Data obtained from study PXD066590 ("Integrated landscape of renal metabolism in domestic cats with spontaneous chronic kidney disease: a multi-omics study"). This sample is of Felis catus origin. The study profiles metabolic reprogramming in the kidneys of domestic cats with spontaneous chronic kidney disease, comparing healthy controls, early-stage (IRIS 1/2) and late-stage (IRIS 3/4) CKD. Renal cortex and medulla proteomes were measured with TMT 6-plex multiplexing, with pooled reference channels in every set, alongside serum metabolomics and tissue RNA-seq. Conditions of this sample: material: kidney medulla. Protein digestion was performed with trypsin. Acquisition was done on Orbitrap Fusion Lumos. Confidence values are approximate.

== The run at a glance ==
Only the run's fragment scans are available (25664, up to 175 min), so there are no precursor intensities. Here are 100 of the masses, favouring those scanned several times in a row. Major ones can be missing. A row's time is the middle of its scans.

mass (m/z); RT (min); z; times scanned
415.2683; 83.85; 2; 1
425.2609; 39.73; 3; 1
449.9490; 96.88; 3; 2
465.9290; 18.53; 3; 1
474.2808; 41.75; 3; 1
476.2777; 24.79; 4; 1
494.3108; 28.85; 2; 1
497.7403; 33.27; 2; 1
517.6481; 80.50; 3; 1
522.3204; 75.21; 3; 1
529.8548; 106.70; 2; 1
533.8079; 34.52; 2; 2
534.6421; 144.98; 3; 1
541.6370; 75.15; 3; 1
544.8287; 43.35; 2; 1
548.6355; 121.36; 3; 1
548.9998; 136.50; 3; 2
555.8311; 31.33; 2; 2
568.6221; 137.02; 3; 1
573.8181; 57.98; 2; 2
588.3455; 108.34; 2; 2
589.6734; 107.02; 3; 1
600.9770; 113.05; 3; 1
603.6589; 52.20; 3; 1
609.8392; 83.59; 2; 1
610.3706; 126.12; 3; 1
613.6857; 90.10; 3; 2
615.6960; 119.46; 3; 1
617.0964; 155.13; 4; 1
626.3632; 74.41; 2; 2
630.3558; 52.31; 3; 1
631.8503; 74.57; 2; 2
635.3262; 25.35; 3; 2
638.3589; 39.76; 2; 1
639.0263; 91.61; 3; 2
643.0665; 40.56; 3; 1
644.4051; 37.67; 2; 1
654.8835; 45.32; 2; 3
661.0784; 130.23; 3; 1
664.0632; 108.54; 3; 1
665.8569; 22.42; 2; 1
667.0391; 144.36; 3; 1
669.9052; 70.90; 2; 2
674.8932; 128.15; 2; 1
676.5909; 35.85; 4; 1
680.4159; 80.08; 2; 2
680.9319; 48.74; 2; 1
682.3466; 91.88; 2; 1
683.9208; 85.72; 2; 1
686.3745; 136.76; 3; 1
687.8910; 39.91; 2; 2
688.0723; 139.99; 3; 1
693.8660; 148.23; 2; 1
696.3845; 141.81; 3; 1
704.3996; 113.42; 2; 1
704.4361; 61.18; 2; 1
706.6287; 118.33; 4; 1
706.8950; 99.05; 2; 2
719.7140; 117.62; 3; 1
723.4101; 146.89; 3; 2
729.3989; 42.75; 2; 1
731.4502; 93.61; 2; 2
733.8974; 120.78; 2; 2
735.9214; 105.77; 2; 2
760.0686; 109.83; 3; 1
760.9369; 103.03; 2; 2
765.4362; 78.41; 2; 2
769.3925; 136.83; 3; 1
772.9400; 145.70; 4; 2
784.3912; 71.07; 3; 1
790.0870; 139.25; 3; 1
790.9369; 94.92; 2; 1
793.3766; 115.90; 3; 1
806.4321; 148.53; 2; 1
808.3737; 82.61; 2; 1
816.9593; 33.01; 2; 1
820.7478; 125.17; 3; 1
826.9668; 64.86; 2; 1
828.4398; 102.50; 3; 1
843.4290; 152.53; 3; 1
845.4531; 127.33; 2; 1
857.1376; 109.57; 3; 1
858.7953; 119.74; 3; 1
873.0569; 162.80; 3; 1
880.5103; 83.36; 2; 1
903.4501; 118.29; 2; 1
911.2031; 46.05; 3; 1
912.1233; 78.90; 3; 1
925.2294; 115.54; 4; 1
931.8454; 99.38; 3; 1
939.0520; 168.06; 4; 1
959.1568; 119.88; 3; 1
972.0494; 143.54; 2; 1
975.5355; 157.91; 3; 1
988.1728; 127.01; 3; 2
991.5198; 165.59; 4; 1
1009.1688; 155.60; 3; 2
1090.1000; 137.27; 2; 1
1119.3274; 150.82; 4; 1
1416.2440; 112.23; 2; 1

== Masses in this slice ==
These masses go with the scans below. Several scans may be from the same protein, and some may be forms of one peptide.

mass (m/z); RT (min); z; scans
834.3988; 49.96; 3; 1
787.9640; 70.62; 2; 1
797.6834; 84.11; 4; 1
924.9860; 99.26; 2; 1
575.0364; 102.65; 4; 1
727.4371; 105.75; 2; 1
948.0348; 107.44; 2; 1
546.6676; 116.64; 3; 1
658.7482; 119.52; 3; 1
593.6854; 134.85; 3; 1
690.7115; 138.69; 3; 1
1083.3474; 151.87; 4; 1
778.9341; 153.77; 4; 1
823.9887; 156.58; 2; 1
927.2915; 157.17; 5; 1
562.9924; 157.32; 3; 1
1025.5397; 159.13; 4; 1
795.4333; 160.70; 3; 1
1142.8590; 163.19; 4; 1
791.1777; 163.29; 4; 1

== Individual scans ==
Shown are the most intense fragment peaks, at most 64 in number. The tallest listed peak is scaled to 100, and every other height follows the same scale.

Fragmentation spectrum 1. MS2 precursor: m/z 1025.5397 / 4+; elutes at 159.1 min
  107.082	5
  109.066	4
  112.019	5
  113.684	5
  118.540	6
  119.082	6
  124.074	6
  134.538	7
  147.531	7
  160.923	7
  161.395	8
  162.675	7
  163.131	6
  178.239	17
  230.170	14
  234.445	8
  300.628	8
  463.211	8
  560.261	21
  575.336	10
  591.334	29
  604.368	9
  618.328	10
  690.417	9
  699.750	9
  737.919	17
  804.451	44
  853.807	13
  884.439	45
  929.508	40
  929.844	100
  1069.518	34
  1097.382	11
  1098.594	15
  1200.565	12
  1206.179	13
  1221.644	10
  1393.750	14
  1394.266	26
Peptide call: none found

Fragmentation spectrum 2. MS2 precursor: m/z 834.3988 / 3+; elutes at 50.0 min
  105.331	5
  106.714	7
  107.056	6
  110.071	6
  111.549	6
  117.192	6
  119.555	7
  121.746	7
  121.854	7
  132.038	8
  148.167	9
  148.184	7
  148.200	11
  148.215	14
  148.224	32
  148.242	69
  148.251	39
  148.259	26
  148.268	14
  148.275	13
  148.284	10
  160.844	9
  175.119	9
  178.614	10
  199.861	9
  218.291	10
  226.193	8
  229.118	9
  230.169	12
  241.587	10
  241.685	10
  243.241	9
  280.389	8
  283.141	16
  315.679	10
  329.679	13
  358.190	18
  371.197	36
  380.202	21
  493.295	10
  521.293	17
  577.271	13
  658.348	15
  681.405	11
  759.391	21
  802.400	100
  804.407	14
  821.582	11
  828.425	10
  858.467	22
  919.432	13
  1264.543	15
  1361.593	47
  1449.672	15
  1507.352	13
Peptide call: (tmt)-SGFHTVPGQPGC(cam)QDINEC(cam)LR
How sure: 0.99
Ion assignments: {"y(1)": 175.119, "y(4)": 577.271, "y(6)": 804.407, "y(7)": 919.432, "y(10)": 1264.543, "y(11)": 1361.593, "b(3)": 521.293, "b(4)": 658.348, "b(4)^2": 329.679, "b(5)": 759.391, "b(5)^2": 380.202, "b(6)": 858.467, "b(5)-H2O^2": 371.197, "a(3)": 493.295, "internal PGQ": 283.141, "immonium H": 110.071, "cleaved tag": 230.169}

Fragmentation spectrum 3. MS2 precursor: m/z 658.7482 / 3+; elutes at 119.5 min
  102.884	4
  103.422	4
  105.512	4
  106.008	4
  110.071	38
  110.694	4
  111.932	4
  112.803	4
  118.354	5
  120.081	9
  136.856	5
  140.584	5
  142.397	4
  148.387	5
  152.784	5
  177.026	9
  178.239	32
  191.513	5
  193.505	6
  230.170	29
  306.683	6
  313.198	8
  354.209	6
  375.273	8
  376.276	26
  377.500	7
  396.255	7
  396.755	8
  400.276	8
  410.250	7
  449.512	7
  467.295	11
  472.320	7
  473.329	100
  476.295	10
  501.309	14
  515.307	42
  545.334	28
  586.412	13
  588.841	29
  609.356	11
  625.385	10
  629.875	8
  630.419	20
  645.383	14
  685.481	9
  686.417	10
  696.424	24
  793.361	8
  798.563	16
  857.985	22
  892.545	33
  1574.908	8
Peptide call: (tmt)-VAPQAPVHFLVIPK(tmt)
How sure: 0.99
Ion assignments: {"y(1)": 376.276, "y(2)": 473.329, "y(3)": 586.412, "y(4)": 685.481, "y(5)": 798.563, "b(2)": 400.276, "b(4)": 625.385, "b(5)": 696.424, "b(7)": 892.545, "b(8)^2": 515.307, "b(9)^2": 588.841, "b(10)^2": 645.383, "immonium H": 110.071, "immonium F": 120.081, "cleaved tag": 230.170}

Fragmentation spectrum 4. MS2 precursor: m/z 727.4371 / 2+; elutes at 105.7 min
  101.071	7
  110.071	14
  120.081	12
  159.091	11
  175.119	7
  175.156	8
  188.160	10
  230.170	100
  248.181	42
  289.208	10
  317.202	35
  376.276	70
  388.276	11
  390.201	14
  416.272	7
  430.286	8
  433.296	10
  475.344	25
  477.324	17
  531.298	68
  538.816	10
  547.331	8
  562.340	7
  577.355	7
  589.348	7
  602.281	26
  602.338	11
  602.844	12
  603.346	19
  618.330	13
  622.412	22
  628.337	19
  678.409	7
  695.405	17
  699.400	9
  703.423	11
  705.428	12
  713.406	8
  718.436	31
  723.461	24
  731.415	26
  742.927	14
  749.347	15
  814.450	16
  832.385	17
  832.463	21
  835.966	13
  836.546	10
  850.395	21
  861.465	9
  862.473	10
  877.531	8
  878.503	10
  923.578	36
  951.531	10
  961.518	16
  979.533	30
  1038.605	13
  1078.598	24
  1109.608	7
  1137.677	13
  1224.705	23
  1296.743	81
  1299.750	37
Peptide call: (tmt)-SVDSLTFVK(tmt)
How sure: 0.99
Ion assignments: {"y(1)": 376.276, "y(2)": 475.344, "y(3)": 622.412, "y(4)": 723.461, "y(5)": 836.546, "y(6)": 923.578, "y(7)": 1038.605, "y(8)": 1137.677, "b(1)": 317.202, "b(2)": 416.272, "b(3)": 531.298, "b(4)": 618.330, "b(5)": 731.415, "b(6)": 832.463, "b(7)": 979.533, "b(8)": 1078.598, "b(5)-H2O": 713.406, "b(6)-H2O": 814.450, "b(7)-H2O": 961.518, "a(1)": 289.208, "a(2)": 388.276, "a(5)": 703.423, "a(7)": 951.531, "prec-H2O^2": 718.436, "immonium F": 120.081, "cleaved tag": 230.170}

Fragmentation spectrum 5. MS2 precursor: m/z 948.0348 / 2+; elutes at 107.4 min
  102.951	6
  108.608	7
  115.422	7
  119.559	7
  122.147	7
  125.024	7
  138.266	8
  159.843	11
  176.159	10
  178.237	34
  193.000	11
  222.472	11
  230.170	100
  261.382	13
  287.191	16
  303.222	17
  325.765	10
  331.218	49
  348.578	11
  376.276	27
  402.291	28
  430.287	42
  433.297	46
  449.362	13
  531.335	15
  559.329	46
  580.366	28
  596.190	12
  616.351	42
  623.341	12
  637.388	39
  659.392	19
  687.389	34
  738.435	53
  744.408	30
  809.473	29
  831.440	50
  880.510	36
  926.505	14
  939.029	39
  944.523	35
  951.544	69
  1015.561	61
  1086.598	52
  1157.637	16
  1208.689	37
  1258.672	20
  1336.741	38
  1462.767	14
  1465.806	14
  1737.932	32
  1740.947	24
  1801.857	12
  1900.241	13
Peptide call: (tmt)-TVEGAGSIAAATGFGK(tmt)
How sure: 0.99
Ion assignments: {"y(1)": 376.276, "y(2)": 433.297, "y(3)": 580.366, "y(4)": 637.388, "y(5)": 738.435, "y(6)": 809.473, "y(7)": 880.510, "y(8)": 951.544, "y(11)": 1208.689, "y(13)": 1336.741, "b(1)": 331.218, "b(2)": 430.287, "b(3)": 559.329, "b(4)": 616.351, "b(5)": 687.389, "b(6)": 744.408, "b(7)": 831.440, "b(8)": 944.523, "b(9)": 1015.561, "b(10)": 1086.598, "b(11)": 1157.637, "b(14)": 1462.767, "a(1)": 303.222, "a(2)": 402.291, "a(3)": 531.335, "a(5)": 659.392, "prec-H2O^2": 939.029, "cleaved tag": 230.170}

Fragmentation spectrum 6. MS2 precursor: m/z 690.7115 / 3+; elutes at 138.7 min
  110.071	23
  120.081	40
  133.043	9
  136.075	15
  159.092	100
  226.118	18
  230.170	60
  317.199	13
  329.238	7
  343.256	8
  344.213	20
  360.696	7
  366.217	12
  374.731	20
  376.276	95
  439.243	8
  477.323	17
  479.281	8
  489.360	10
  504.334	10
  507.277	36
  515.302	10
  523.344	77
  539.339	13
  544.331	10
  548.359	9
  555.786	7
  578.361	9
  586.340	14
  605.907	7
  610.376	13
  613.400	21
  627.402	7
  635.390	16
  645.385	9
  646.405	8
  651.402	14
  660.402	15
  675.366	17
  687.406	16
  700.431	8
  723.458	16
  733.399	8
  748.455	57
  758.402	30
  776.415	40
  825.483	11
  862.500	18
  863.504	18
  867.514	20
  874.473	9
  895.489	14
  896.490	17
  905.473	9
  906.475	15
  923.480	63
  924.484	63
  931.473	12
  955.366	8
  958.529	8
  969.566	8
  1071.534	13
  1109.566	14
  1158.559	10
Peptide call: (tmt)-NYPATFWVNPQFK(tmt)
How sure: 0.99
Ion assignments: {"y(1)": 376.276, "y(2)": 523.344, "y(3)": 651.402, "y(4)": 748.455, "y(4)^2": 374.731, "y(5)": 862.500, "b(1)": 344.213, "b(2)": 507.277, "b(4)": 675.366, "b(5)": 776.415, "b(6)": 923.480, "b(7)": 1109.566, "y(4)-NH3^2": 366.217, "b(5)-H2O": 758.402, "b(6)-H2O": 905.473, "a(2)": 479.281, "a(6)": 895.489, "internal PQ": 226.118, "immonium F": 120.081, "immonium Y": 136.075, "immonium W": 159.092, "cleaved tag": 230.170, "y(5) M+1": 863.504, "b(6) M+1": 924.484}

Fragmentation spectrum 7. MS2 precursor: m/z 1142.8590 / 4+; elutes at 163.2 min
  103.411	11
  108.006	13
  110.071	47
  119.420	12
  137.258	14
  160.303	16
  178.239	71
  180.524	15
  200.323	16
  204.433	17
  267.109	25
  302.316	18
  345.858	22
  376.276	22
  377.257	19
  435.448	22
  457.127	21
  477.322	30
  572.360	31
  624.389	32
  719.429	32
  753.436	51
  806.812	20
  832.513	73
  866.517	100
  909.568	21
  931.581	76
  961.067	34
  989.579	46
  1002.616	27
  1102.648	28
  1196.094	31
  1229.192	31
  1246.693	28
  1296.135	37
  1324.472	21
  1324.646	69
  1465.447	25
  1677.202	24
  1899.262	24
Peptide call: (tmt)-TLQFIVAEDGSC(cam)GLVYEHAAAEGPPIIALVDHVIEFTK(tmt)
How sure: 0.90
Ion assignments: {"y(1)": 376.276, "y(2)": 477.322, "y(3)": 624.389, "y(4)": 753.436, "y(5)": 866.517, "y(7)": 1102.648, "y(15)^2": 961.067, "y(16)^2": 989.579, "y(21)^2": 1229.192, "b(3)": 572.360, "b(4)": 719.429, "b(5)": 832.513, "b(6)": 931.581, "b(7)": 1002.616, "b(9)": 1246.693, "b(20)^2": 1196.094, "b(22)^2": 1296.135, "b(23)^2": 1324.646, "internal EH": 267.109, "immonium H": 110.071}

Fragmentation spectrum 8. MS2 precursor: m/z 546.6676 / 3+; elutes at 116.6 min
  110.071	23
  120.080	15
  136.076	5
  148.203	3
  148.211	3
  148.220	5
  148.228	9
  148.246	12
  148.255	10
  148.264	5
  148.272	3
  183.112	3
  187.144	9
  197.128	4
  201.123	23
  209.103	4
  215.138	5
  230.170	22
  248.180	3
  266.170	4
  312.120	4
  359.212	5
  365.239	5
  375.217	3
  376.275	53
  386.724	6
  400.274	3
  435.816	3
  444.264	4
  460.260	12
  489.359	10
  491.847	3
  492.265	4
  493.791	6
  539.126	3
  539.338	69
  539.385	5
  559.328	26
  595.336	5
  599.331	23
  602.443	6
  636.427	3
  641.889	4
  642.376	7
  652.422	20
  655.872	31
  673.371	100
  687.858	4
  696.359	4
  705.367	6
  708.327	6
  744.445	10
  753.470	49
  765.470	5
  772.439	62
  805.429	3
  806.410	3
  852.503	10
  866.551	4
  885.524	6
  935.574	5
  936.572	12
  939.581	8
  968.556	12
Peptide call: (tmt)-ETVNVITLYK(tmt)
How sure: 0.99
Ion assignments: {"y(1)": 376.275, "y(2)": 539.338, "y(3)": 652.422, "y(4)": 753.470, "y(5)": 866.551, "b(1)": 359.212, "b(2)": 460.260, "b(3)": 559.328, "b(4)": 673.371, "b(5)": 772.439, "b(6)": 885.524, "b(7)-H2O": 968.556, "a(5)": 744.445, "internal TV-H2O": 183.112, "internal IT-CO": 187.144, "internal IT-H2O": 197.128, "internal TV": 201.123, "internal IT": 215.138, "immonium Y": 136.076, "cleaved tag": 230.170}

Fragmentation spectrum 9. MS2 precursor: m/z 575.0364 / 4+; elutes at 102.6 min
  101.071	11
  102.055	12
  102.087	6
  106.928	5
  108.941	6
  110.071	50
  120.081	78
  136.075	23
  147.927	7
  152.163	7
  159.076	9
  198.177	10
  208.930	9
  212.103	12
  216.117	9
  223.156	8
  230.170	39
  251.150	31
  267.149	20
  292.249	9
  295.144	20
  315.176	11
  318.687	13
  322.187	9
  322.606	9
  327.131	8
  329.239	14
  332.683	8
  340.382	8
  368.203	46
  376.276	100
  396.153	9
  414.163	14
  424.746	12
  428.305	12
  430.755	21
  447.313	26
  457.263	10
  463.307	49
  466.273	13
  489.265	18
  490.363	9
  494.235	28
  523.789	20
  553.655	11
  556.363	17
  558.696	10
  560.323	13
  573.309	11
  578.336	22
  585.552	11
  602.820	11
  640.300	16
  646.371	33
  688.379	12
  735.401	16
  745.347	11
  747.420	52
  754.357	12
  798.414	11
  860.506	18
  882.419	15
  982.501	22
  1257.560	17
Peptide call: unidentified

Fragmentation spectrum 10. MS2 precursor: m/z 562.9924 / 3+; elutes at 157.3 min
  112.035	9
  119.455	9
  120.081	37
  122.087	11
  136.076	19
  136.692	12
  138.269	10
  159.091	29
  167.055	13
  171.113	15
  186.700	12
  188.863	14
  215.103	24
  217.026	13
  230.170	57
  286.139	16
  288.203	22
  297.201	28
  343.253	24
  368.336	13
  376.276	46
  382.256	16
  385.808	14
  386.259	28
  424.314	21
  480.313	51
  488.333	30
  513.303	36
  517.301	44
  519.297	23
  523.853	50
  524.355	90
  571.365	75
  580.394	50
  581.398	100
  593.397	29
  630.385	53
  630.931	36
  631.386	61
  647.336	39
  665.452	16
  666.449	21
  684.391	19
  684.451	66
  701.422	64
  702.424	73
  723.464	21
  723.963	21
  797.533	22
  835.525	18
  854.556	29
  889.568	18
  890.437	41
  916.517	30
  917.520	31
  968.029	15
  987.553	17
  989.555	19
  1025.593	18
Peptide call: (tmt)-LVELLGWTEELR
How sure: 0.99
Ion assignments: {"y(2)": 288.203, "y(5)": 647.336, "y(7)": 890.437, "b(1)": 343.253, "b(3)": 571.365, "b(4)": 684.451, "b(5)": 797.533, "b(6)": 854.556, "b(2)-H2O": 424.314, "immonium W": 159.091, "cleaved tag": 230.170}

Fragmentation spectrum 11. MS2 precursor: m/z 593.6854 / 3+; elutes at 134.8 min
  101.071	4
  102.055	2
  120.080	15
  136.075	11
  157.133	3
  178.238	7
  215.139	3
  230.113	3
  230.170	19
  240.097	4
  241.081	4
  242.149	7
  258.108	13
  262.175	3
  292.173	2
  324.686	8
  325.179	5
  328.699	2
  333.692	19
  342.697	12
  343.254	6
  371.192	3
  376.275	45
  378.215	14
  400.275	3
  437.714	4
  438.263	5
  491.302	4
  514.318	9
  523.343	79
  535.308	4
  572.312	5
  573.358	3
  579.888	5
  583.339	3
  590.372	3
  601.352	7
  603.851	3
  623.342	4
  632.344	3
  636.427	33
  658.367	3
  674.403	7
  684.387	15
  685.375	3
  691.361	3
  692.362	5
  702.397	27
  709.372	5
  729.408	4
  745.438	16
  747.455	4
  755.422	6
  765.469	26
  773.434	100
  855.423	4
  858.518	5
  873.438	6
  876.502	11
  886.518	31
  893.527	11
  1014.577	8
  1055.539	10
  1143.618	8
Peptide call: (tmt)-GLELERSELFK(tmt)
How sure: 0.95
Ion assignments: {"y(1)": 376.275, "y(2)": 523.343, "y(2)^2": 262.175, "y(3)": 636.427, "y(4)": 765.469, "b(2)": 400.275, "b(7)": 1014.577, "b(8)": 1143.618, "b(8)^2": 572.312, "y(4)-H2O": 747.455, "immonium E": 102.055, "immonium F": 120.080, "cleaved tag": 230.170}

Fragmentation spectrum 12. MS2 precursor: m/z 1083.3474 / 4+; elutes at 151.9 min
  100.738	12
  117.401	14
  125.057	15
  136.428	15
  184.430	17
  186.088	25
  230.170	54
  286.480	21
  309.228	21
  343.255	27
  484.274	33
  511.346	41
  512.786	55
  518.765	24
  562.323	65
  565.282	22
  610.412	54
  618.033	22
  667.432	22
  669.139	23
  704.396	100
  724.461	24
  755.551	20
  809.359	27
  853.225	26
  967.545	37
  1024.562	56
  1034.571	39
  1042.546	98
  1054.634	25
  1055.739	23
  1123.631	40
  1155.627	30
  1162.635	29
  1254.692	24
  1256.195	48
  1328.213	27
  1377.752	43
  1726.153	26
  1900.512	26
Peptide call: (tmt)-LPAVGGNEGVGQVVAVGSSVTGVK(tmt)PGDWVIPANAGLGTWR
How sure: 0.90
Ion assignments: {"y(10)": 1042.546, "y(11)": 1155.627, "y(12)": 1254.692, "y(20)^2": 1162.635, "b(1)": 343.255, "b(3)": 511.346, "b(4)": 610.412, "b(5)": 667.432, "b(6)": 724.461, "b(8)": 967.545, "b(9)": 1024.562, "b(10)": 1123.631, "cleaved tag": 230.170}

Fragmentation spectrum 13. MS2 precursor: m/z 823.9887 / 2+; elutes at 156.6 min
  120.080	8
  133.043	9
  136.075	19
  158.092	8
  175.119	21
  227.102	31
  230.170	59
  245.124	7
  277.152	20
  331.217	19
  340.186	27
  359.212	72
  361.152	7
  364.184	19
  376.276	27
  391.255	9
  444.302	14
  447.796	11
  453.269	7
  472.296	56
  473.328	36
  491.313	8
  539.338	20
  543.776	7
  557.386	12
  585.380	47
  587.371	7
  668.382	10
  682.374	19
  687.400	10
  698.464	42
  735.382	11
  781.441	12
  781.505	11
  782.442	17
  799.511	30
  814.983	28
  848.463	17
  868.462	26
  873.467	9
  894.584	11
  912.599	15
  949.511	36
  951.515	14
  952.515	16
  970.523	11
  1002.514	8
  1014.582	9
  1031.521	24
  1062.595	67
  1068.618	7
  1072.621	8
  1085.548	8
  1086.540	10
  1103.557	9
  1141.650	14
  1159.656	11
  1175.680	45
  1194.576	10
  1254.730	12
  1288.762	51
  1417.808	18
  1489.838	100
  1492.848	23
Peptide call: (tmt)-ELIITLC(cam)SLISR
How sure: 0.99
Ion assignments: {"y(1)": 175.119, "y(6)": 735.382, "y(7)": 848.463, "y(8)": 949.511, "y(9)": 1062.595, "y(10)": 1175.680, "y(11)": 1288.762, "b(1)": 359.212, "b(2)": 472.296, "b(3)": 585.380, "b(4)": 698.464, "b(5)": 799.511, "b(6)": 912.599, "b(7)": 1072.621, "b(8)": 1159.656, "y(1)-NH3": 158.092, "y(2)-NH3": 245.124, "b(5)-H2O": 781.505, "b(6)-H2O": 894.584, "b(8)-H2O": 1141.650, "b(9)-H2O": 1254.730, "a(1)": 331.217, "a(2)": 444.302, "a(3)": 557.386, "prec-H2O^2": 814.983, "internal LC(cam)S": 361.152, "immonium C(cam)": 133.043, "cleaved tag": 230.170}
Probably co-isolated: (tmt)-GITWGEETLMEYLENPK(tmt) [z=3] - y(1) 376.276, y(2) 473.328, y(3) 587.371, b(4) 687.400, b(6) 873.467, b(7) 1002.514, b(8) 1103.557

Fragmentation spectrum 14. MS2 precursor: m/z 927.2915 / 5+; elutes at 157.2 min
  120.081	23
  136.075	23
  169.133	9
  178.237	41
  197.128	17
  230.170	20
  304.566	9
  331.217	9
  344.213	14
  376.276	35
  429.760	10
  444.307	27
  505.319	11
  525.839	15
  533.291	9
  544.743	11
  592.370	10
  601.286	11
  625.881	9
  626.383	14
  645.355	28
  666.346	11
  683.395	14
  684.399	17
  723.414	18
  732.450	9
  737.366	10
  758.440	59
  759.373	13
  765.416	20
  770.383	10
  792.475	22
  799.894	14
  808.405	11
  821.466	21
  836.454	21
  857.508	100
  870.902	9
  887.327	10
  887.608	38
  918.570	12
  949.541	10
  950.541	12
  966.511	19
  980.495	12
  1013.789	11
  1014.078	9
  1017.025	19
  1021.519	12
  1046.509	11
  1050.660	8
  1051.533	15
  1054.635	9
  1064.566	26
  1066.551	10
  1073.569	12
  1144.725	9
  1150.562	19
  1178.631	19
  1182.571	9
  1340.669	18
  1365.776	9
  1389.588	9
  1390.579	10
Peptide call: (tmt)-NPFGLVPVLEN(deam)SQGQLIYESAITC(cam)EYLDEAYPGK(tmt)K(tmt) at M+1
How sure: 0.45
Lower-ranked matches: (tmt)-NPFGLVPVLENSQGQLIYESAITC(cam)EYLDEAYPGK(tmt)K(tmt) at M+2 - 0.25; (tmt)-NPFGLVPVLENSQ(deam)GQLIYESAITC(cam)EYLDEAYPGK(tmt)K(tmt) at M+1 - 0.10; (tmt)-NPFGLVPVLENSQGQ(deam)LIYESAITC(cam)EYLDEAYPGK(tmt)K(tmt) at M+1 - 0.10
Ion assignments, assuming the first: {"y(1)": 376.276, "y(4)": 887.608, "y(4)^2": 444.307, "y(5)^2": 525.839, "y(7)^2": 625.881, "y(8)": 1365.776, "y(8)^2": 683.395, "y(10)^2": 821.466, "b(1)": 344.213, "b(4)": 645.355, "b(5)": 758.440, "b(6)": 857.508, "internal VP-CO": 169.133, "internal VP": 197.128, "immonium F": 120.081, "immonium Y": 136.075, "cleaved tag": 230.170, "y(7)^2 M+1": 626.383}

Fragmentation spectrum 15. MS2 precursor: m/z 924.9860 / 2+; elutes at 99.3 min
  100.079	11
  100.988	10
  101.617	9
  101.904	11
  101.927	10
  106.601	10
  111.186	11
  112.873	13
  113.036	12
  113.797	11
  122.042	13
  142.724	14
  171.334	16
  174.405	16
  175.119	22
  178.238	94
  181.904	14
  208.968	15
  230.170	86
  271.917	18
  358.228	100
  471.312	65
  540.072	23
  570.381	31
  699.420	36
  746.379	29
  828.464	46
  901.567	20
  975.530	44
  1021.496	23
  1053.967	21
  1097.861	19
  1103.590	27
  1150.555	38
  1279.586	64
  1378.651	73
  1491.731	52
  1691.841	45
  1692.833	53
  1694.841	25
Peptide call: (tmt)-QLVEEFQTAGGVGER
How sure: 0.99
Ion assignments: {"y(1)": 175.119, "y(8)": 746.379, "y(10)": 1021.496, "y(11)": 1150.555, "y(12)": 1279.586, "y(13)": 1378.651, "y(14)": 1491.731, "b(1)": 358.228, "b(2)": 471.312, "b(3)": 570.381, "b(4)": 699.420, "b(5)": 828.464, "b(6)": 975.530, "b(7)": 1103.590, "cleaved tag": 230.170}

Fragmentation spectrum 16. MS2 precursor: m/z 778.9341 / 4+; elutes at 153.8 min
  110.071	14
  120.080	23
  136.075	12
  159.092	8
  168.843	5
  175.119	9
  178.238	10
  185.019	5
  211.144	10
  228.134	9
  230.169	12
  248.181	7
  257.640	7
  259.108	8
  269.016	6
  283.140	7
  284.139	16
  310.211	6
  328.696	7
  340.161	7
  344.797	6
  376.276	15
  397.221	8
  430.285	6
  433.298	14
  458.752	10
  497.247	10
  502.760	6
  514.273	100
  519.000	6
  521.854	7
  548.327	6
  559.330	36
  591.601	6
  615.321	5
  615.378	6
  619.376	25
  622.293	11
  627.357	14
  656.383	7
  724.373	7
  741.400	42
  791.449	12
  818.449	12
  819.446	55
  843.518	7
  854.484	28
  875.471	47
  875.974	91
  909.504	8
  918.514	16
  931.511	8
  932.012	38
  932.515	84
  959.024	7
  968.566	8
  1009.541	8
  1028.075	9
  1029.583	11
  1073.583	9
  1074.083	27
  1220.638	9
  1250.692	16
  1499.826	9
Peptide call: (tmt)-TVEPYPLVIAGEHNIPWLLNLPGQGR
How sure: 0.99
Ion assignments: {"y(1)": 175.119, "y(5)": 514.273, "y(5)^2": 257.640, "y(6)": 627.357, "y(7)": 741.400, "y(8)": 854.484, "y(11)": 1250.692, "b(2)": 430.285, "b(3)": 559.330, "b(4)": 656.383, "b(5)": 819.446, "b(7)": 1029.583, "b(13)^2": 818.449, "b(14)^2": 875.471, "b(15)^2": 932.012, "b(17)^2": 1073.583, "y(5)-NH3": 497.247, "y(7)-NH3": 724.373, "a(5)": 791.449, "internal PL": 211.144, "internal NI": 228.134, "internal PGQ": 283.140, "internal PW": 284.139, "internal PLV": 310.211, "internal PGQG": 340.161, "internal IPW": 397.221, "immonium H": 110.071, "immonium Y": 136.075, "immonium W": 159.092, "cleaved tag": 230.169, "b(14)^2 M+1": 875.974}

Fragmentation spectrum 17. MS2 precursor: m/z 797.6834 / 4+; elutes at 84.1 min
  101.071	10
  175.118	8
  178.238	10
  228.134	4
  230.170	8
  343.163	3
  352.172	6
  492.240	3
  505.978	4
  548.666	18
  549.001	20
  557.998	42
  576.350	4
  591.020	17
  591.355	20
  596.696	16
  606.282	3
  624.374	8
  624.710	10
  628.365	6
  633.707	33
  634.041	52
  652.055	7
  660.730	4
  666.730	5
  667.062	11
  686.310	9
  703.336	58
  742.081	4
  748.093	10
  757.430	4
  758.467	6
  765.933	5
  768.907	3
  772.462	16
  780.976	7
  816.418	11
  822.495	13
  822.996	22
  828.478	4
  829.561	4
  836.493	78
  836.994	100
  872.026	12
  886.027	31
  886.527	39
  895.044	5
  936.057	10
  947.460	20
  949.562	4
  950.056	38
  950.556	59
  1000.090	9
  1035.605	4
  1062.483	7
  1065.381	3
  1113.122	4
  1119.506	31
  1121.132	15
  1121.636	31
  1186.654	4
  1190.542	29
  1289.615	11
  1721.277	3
Peptide call: (tmt)-IK(tmt)EIRESTGAQVQVAGDMLPNSTER
How sure: 0.99
Ion assignments: {"y(1)": 175.118, "y(4)": 492.240, "y(5)": 606.282, "y(6)": 703.336, "y(6)^2": 352.172, "y(7)": 816.418, "y(8)": 947.460, "y(9)": 1062.483, "y(10)": 1119.506, "y(11)": 1190.542, "y(12)": 1289.615, "b(3)": 829.561, "b(10)^2": 772.462, "b(11)^2": 836.493, "b(11)^3": 557.998, "b(12)^2": 886.027, "b(12)^3": 591.020, "b(13)^2": 950.056, "b(13)^3": 633.707, "b(14)^3": 666.730, "b(17)^2": 1121.132, "b(18)^2": 1186.654, "y(6)-NH3": 686.310, "y(6)-H2O^2": 343.163, "internal QV": 228.134, "immonium Q": 101.071, "cleaved tag": 230.170, "b(12)^3 M+1": 591.355, "b(13)^3 M+1": 634.041, "b(14)^3 M+1": 667.062, "b(11)^2 M+1": 836.994, "b(12)^2 M+1": 886.527, "b(13)^2 M+1": 950.556, "b(17)^2 M+1": 1121.636}

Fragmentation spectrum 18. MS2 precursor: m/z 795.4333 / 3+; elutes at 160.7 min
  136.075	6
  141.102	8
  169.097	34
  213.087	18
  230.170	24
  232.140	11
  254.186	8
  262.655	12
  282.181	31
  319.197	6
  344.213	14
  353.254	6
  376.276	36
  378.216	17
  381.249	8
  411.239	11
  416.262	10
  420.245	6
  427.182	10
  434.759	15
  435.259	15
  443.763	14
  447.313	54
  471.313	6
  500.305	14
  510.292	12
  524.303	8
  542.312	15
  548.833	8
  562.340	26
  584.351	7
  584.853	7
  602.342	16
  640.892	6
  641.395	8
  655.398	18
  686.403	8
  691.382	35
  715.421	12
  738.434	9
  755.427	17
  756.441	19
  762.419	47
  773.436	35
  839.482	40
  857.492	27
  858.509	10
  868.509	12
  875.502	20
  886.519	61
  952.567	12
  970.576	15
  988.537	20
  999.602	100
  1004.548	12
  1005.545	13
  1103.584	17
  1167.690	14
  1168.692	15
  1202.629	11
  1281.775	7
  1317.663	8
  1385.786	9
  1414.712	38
Peptide call: (tmt)-NPTLTTIPDVDC(cam)LLWAIGR
How sure: 0.99
Ion assignments: {"y(2)": 232.140, "y(4)": 416.262, "y(5)": 602.342, "y(6)": 715.421, "y(8)": 988.537, "y(10)": 1202.629, "y(11)": 1317.663, "y(12)": 1414.712, "b(1)": 344.213, "b(3)": 542.312, "b(4)": 655.398, "b(5)": 756.441, "b(6)": 857.492, "b(7)": 970.576, "b(3)-H2O": 524.303, "b(5)-H2O": 738.434, "b(6)-H2O": 839.482, "b(7)-H2O": 952.567, "internal PDVD": 427.182, "cleaved tag": 230.170}
Probably co-isolated: (tmt)-QLSQSLLPAIVELAEDAK(tmt) [z=3] - y(1) 376.276, y(2) 447.313, b(2) 471.313, y(3) 562.340, b(4) 686.403, y(4) 691.382, y(5) 762.419, b(5) 773.436, y(6) 875.502, b(6) 886.519, b(7) 999.602, y(7) 1004.548, b(9) 1167.690

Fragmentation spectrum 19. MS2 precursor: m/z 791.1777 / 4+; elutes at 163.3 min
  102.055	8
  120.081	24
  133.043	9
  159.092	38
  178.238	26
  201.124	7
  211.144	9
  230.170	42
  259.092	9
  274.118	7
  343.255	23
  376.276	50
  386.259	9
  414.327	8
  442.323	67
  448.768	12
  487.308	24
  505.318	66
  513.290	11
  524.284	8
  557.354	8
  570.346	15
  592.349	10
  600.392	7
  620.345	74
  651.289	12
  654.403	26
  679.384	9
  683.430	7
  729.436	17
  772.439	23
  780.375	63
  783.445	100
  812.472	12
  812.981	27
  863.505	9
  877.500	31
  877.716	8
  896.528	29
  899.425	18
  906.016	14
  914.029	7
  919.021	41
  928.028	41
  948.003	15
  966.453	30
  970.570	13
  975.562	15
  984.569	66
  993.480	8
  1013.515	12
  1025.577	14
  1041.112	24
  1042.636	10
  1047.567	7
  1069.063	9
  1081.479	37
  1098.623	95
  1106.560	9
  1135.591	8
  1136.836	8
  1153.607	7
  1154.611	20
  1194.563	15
Peptide call: (tmt)-IVPDEIEEIK(tmt)ETLIDWC(cam)DEK(tmt)
How sure: 0.99
Ion assignments: {"y(1)": 376.276, "y(2)": 505.318, "y(3)": 620.345, "y(4)": 780.375, "y(5)": 966.453, "y(6)": 1081.479, "y(7)": 1194.563, "y(11)^2": 948.003, "y(13)^2": 1069.063, "b(1)": 343.255, "b(2)": 442.323, "b(4)": 654.403, "b(5)": 783.445, "b(6)": 896.528, "b(7)": 1025.577, "b(8)": 1154.611, "b(10)^2": 812.981, "b(11)^2": 877.500, "b(12)^2": 928.028, "b(13)^2": 984.569, "b(14)^2": 1041.112, "b(15)^2": 1098.623, "y(2)-H2O": 487.308, "b(12)-H2O^2": 919.021, "b(13)-H2O^2": 975.562, "a(2)": 414.327, "internal EE": 259.092, "internal EIK(tmt)": 600.392, "internal EEIK(tmt)": 729.436, "immonium E": 102.055, "immonium C(cam)": 133.043, "immonium W": 159.092, "cleaved tag": 230.170}

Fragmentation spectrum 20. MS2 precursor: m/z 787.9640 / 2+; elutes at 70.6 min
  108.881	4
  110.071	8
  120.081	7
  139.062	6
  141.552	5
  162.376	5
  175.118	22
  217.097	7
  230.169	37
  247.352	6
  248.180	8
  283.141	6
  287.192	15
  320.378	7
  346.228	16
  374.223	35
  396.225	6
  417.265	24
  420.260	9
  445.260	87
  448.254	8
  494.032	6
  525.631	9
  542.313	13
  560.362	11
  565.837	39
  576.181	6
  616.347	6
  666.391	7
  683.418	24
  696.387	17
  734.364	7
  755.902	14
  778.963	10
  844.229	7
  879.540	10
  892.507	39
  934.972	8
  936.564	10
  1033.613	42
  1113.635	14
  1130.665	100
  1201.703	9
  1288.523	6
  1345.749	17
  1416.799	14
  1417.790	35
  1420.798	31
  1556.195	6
Peptide call: (tmt)-GSAPPGPVPQGLIR
How sure: 0.99
Ion assignments: {"y(1)": 175.118, "y(6)": 683.418, "y(8)": 879.540, "y(9)": 936.564, "y(10)": 1033.613, "y(11)": 1130.665, "y(11)^2": 565.837, "y(12)": 1201.703, "b(1)": 287.192, "b(2)": 374.223, "b(3)": 445.260, "b(4)": 542.313, "b(6)": 696.387, "b(8)": 892.507, "y(6)-NH3": 666.391, "y(11)-NH3": 1113.635, "a(2)": 346.228, "a(3)": 417.265, "prec-H2O^2": 778.963, "internal PQG": 283.141, "internal PQGL": 396.225, "internal PPGPV": 448.254, "cleaved tag": 230.169}

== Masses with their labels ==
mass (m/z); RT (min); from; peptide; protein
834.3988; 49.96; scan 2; (tmt)-SGFHTVPGQPGC(cam)QDINEC(cam)LR; LRP1
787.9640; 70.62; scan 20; (tmt)-GSAPPGPVPQGLIR; GSTO1
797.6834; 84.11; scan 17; (tmt)-IK(tmt)EIRESTGAQVQVAGDMLPNSTER; PCBP1
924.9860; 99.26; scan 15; (tmt)-QLVEEFQTAGGVGER; CRAT
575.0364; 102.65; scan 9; unknown; -
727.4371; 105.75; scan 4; (tmt)-SVDSLTFVK(tmt); CRAT
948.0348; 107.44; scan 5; (tmt)-TVEGAGSIAAATGFGK(tmt); SNCA
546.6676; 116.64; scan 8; (tmt)-ETVNVITLYK(tmt); TSG101
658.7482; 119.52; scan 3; (tmt)-VAPQAPVHFLVIPK(tmt); SPAG8
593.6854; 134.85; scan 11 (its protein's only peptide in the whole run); (tmt)-GLELERSELFK(tmt); ASH1L (rests on one peptide)
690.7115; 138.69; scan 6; (tmt)-NYPATFWVNPQFK(tmt); IARS1
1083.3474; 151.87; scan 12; (tmt)-LPAVGGNEGVGQVVAVGSSVTGVK(tmt)PGDWVIPANAGLGTWR; MECR
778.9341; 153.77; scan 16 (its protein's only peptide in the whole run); (tmt)-TVEPYPLVIAGEHNIPWLLNLPGQGR; GGACT (rests on one peptide)
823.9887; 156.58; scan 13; (tmt)-ELIITLC(cam)SLISR; MECR
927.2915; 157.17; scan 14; (tmt)-NPFGLVPVLEN(deam)SQGQLIYESAITC(cam)EYLDEAYPGK(tmt)K(tmt) at M+1 (uncertain); GSTO1
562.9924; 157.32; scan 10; (tmt)-LVELLGWTEELR; SIRT3
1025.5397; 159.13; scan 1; unknown; -
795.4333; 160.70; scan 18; (tmt)-NPTLTTIPDVDC(cam)LLWAIGR; Glutathione-disulfide reductase (A0ABI7YTM7)
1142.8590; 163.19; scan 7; (tmt)-TLQFIVAEDGSC(cam)GLVYEHAAAEGPPIIALVDHVIEFTK(tmt); CRAT
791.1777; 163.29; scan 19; (tmt)-IVPDEIEEIK(tmt)ETLIDWC(cam)DEK(tmt); GPHN

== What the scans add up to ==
- Scans 4, 7 and 15: 3 peptides of Choline/carnitine acyltransferase domain-containing protein (CRAT, A0ABI7XV32). These scans cover residues 68-82, 326-363 and 472-480 of its 626 residues.
- Scans 12 and 13: 2 peptides of Enoyl-[acyl-carrier-protein] reductase, mitochondrial (MECR, A0ABI8A2H0). These scans cover residues 24-63 and 250-261 of its 298 residues.
- Scans 14 and 20: 2 peptides of Glutathione-dependent dehydroascorbate reductase (GSTO1, A0ABI7VZB1). These scans cover residues 87-100 and 142-176 of its 316 residues.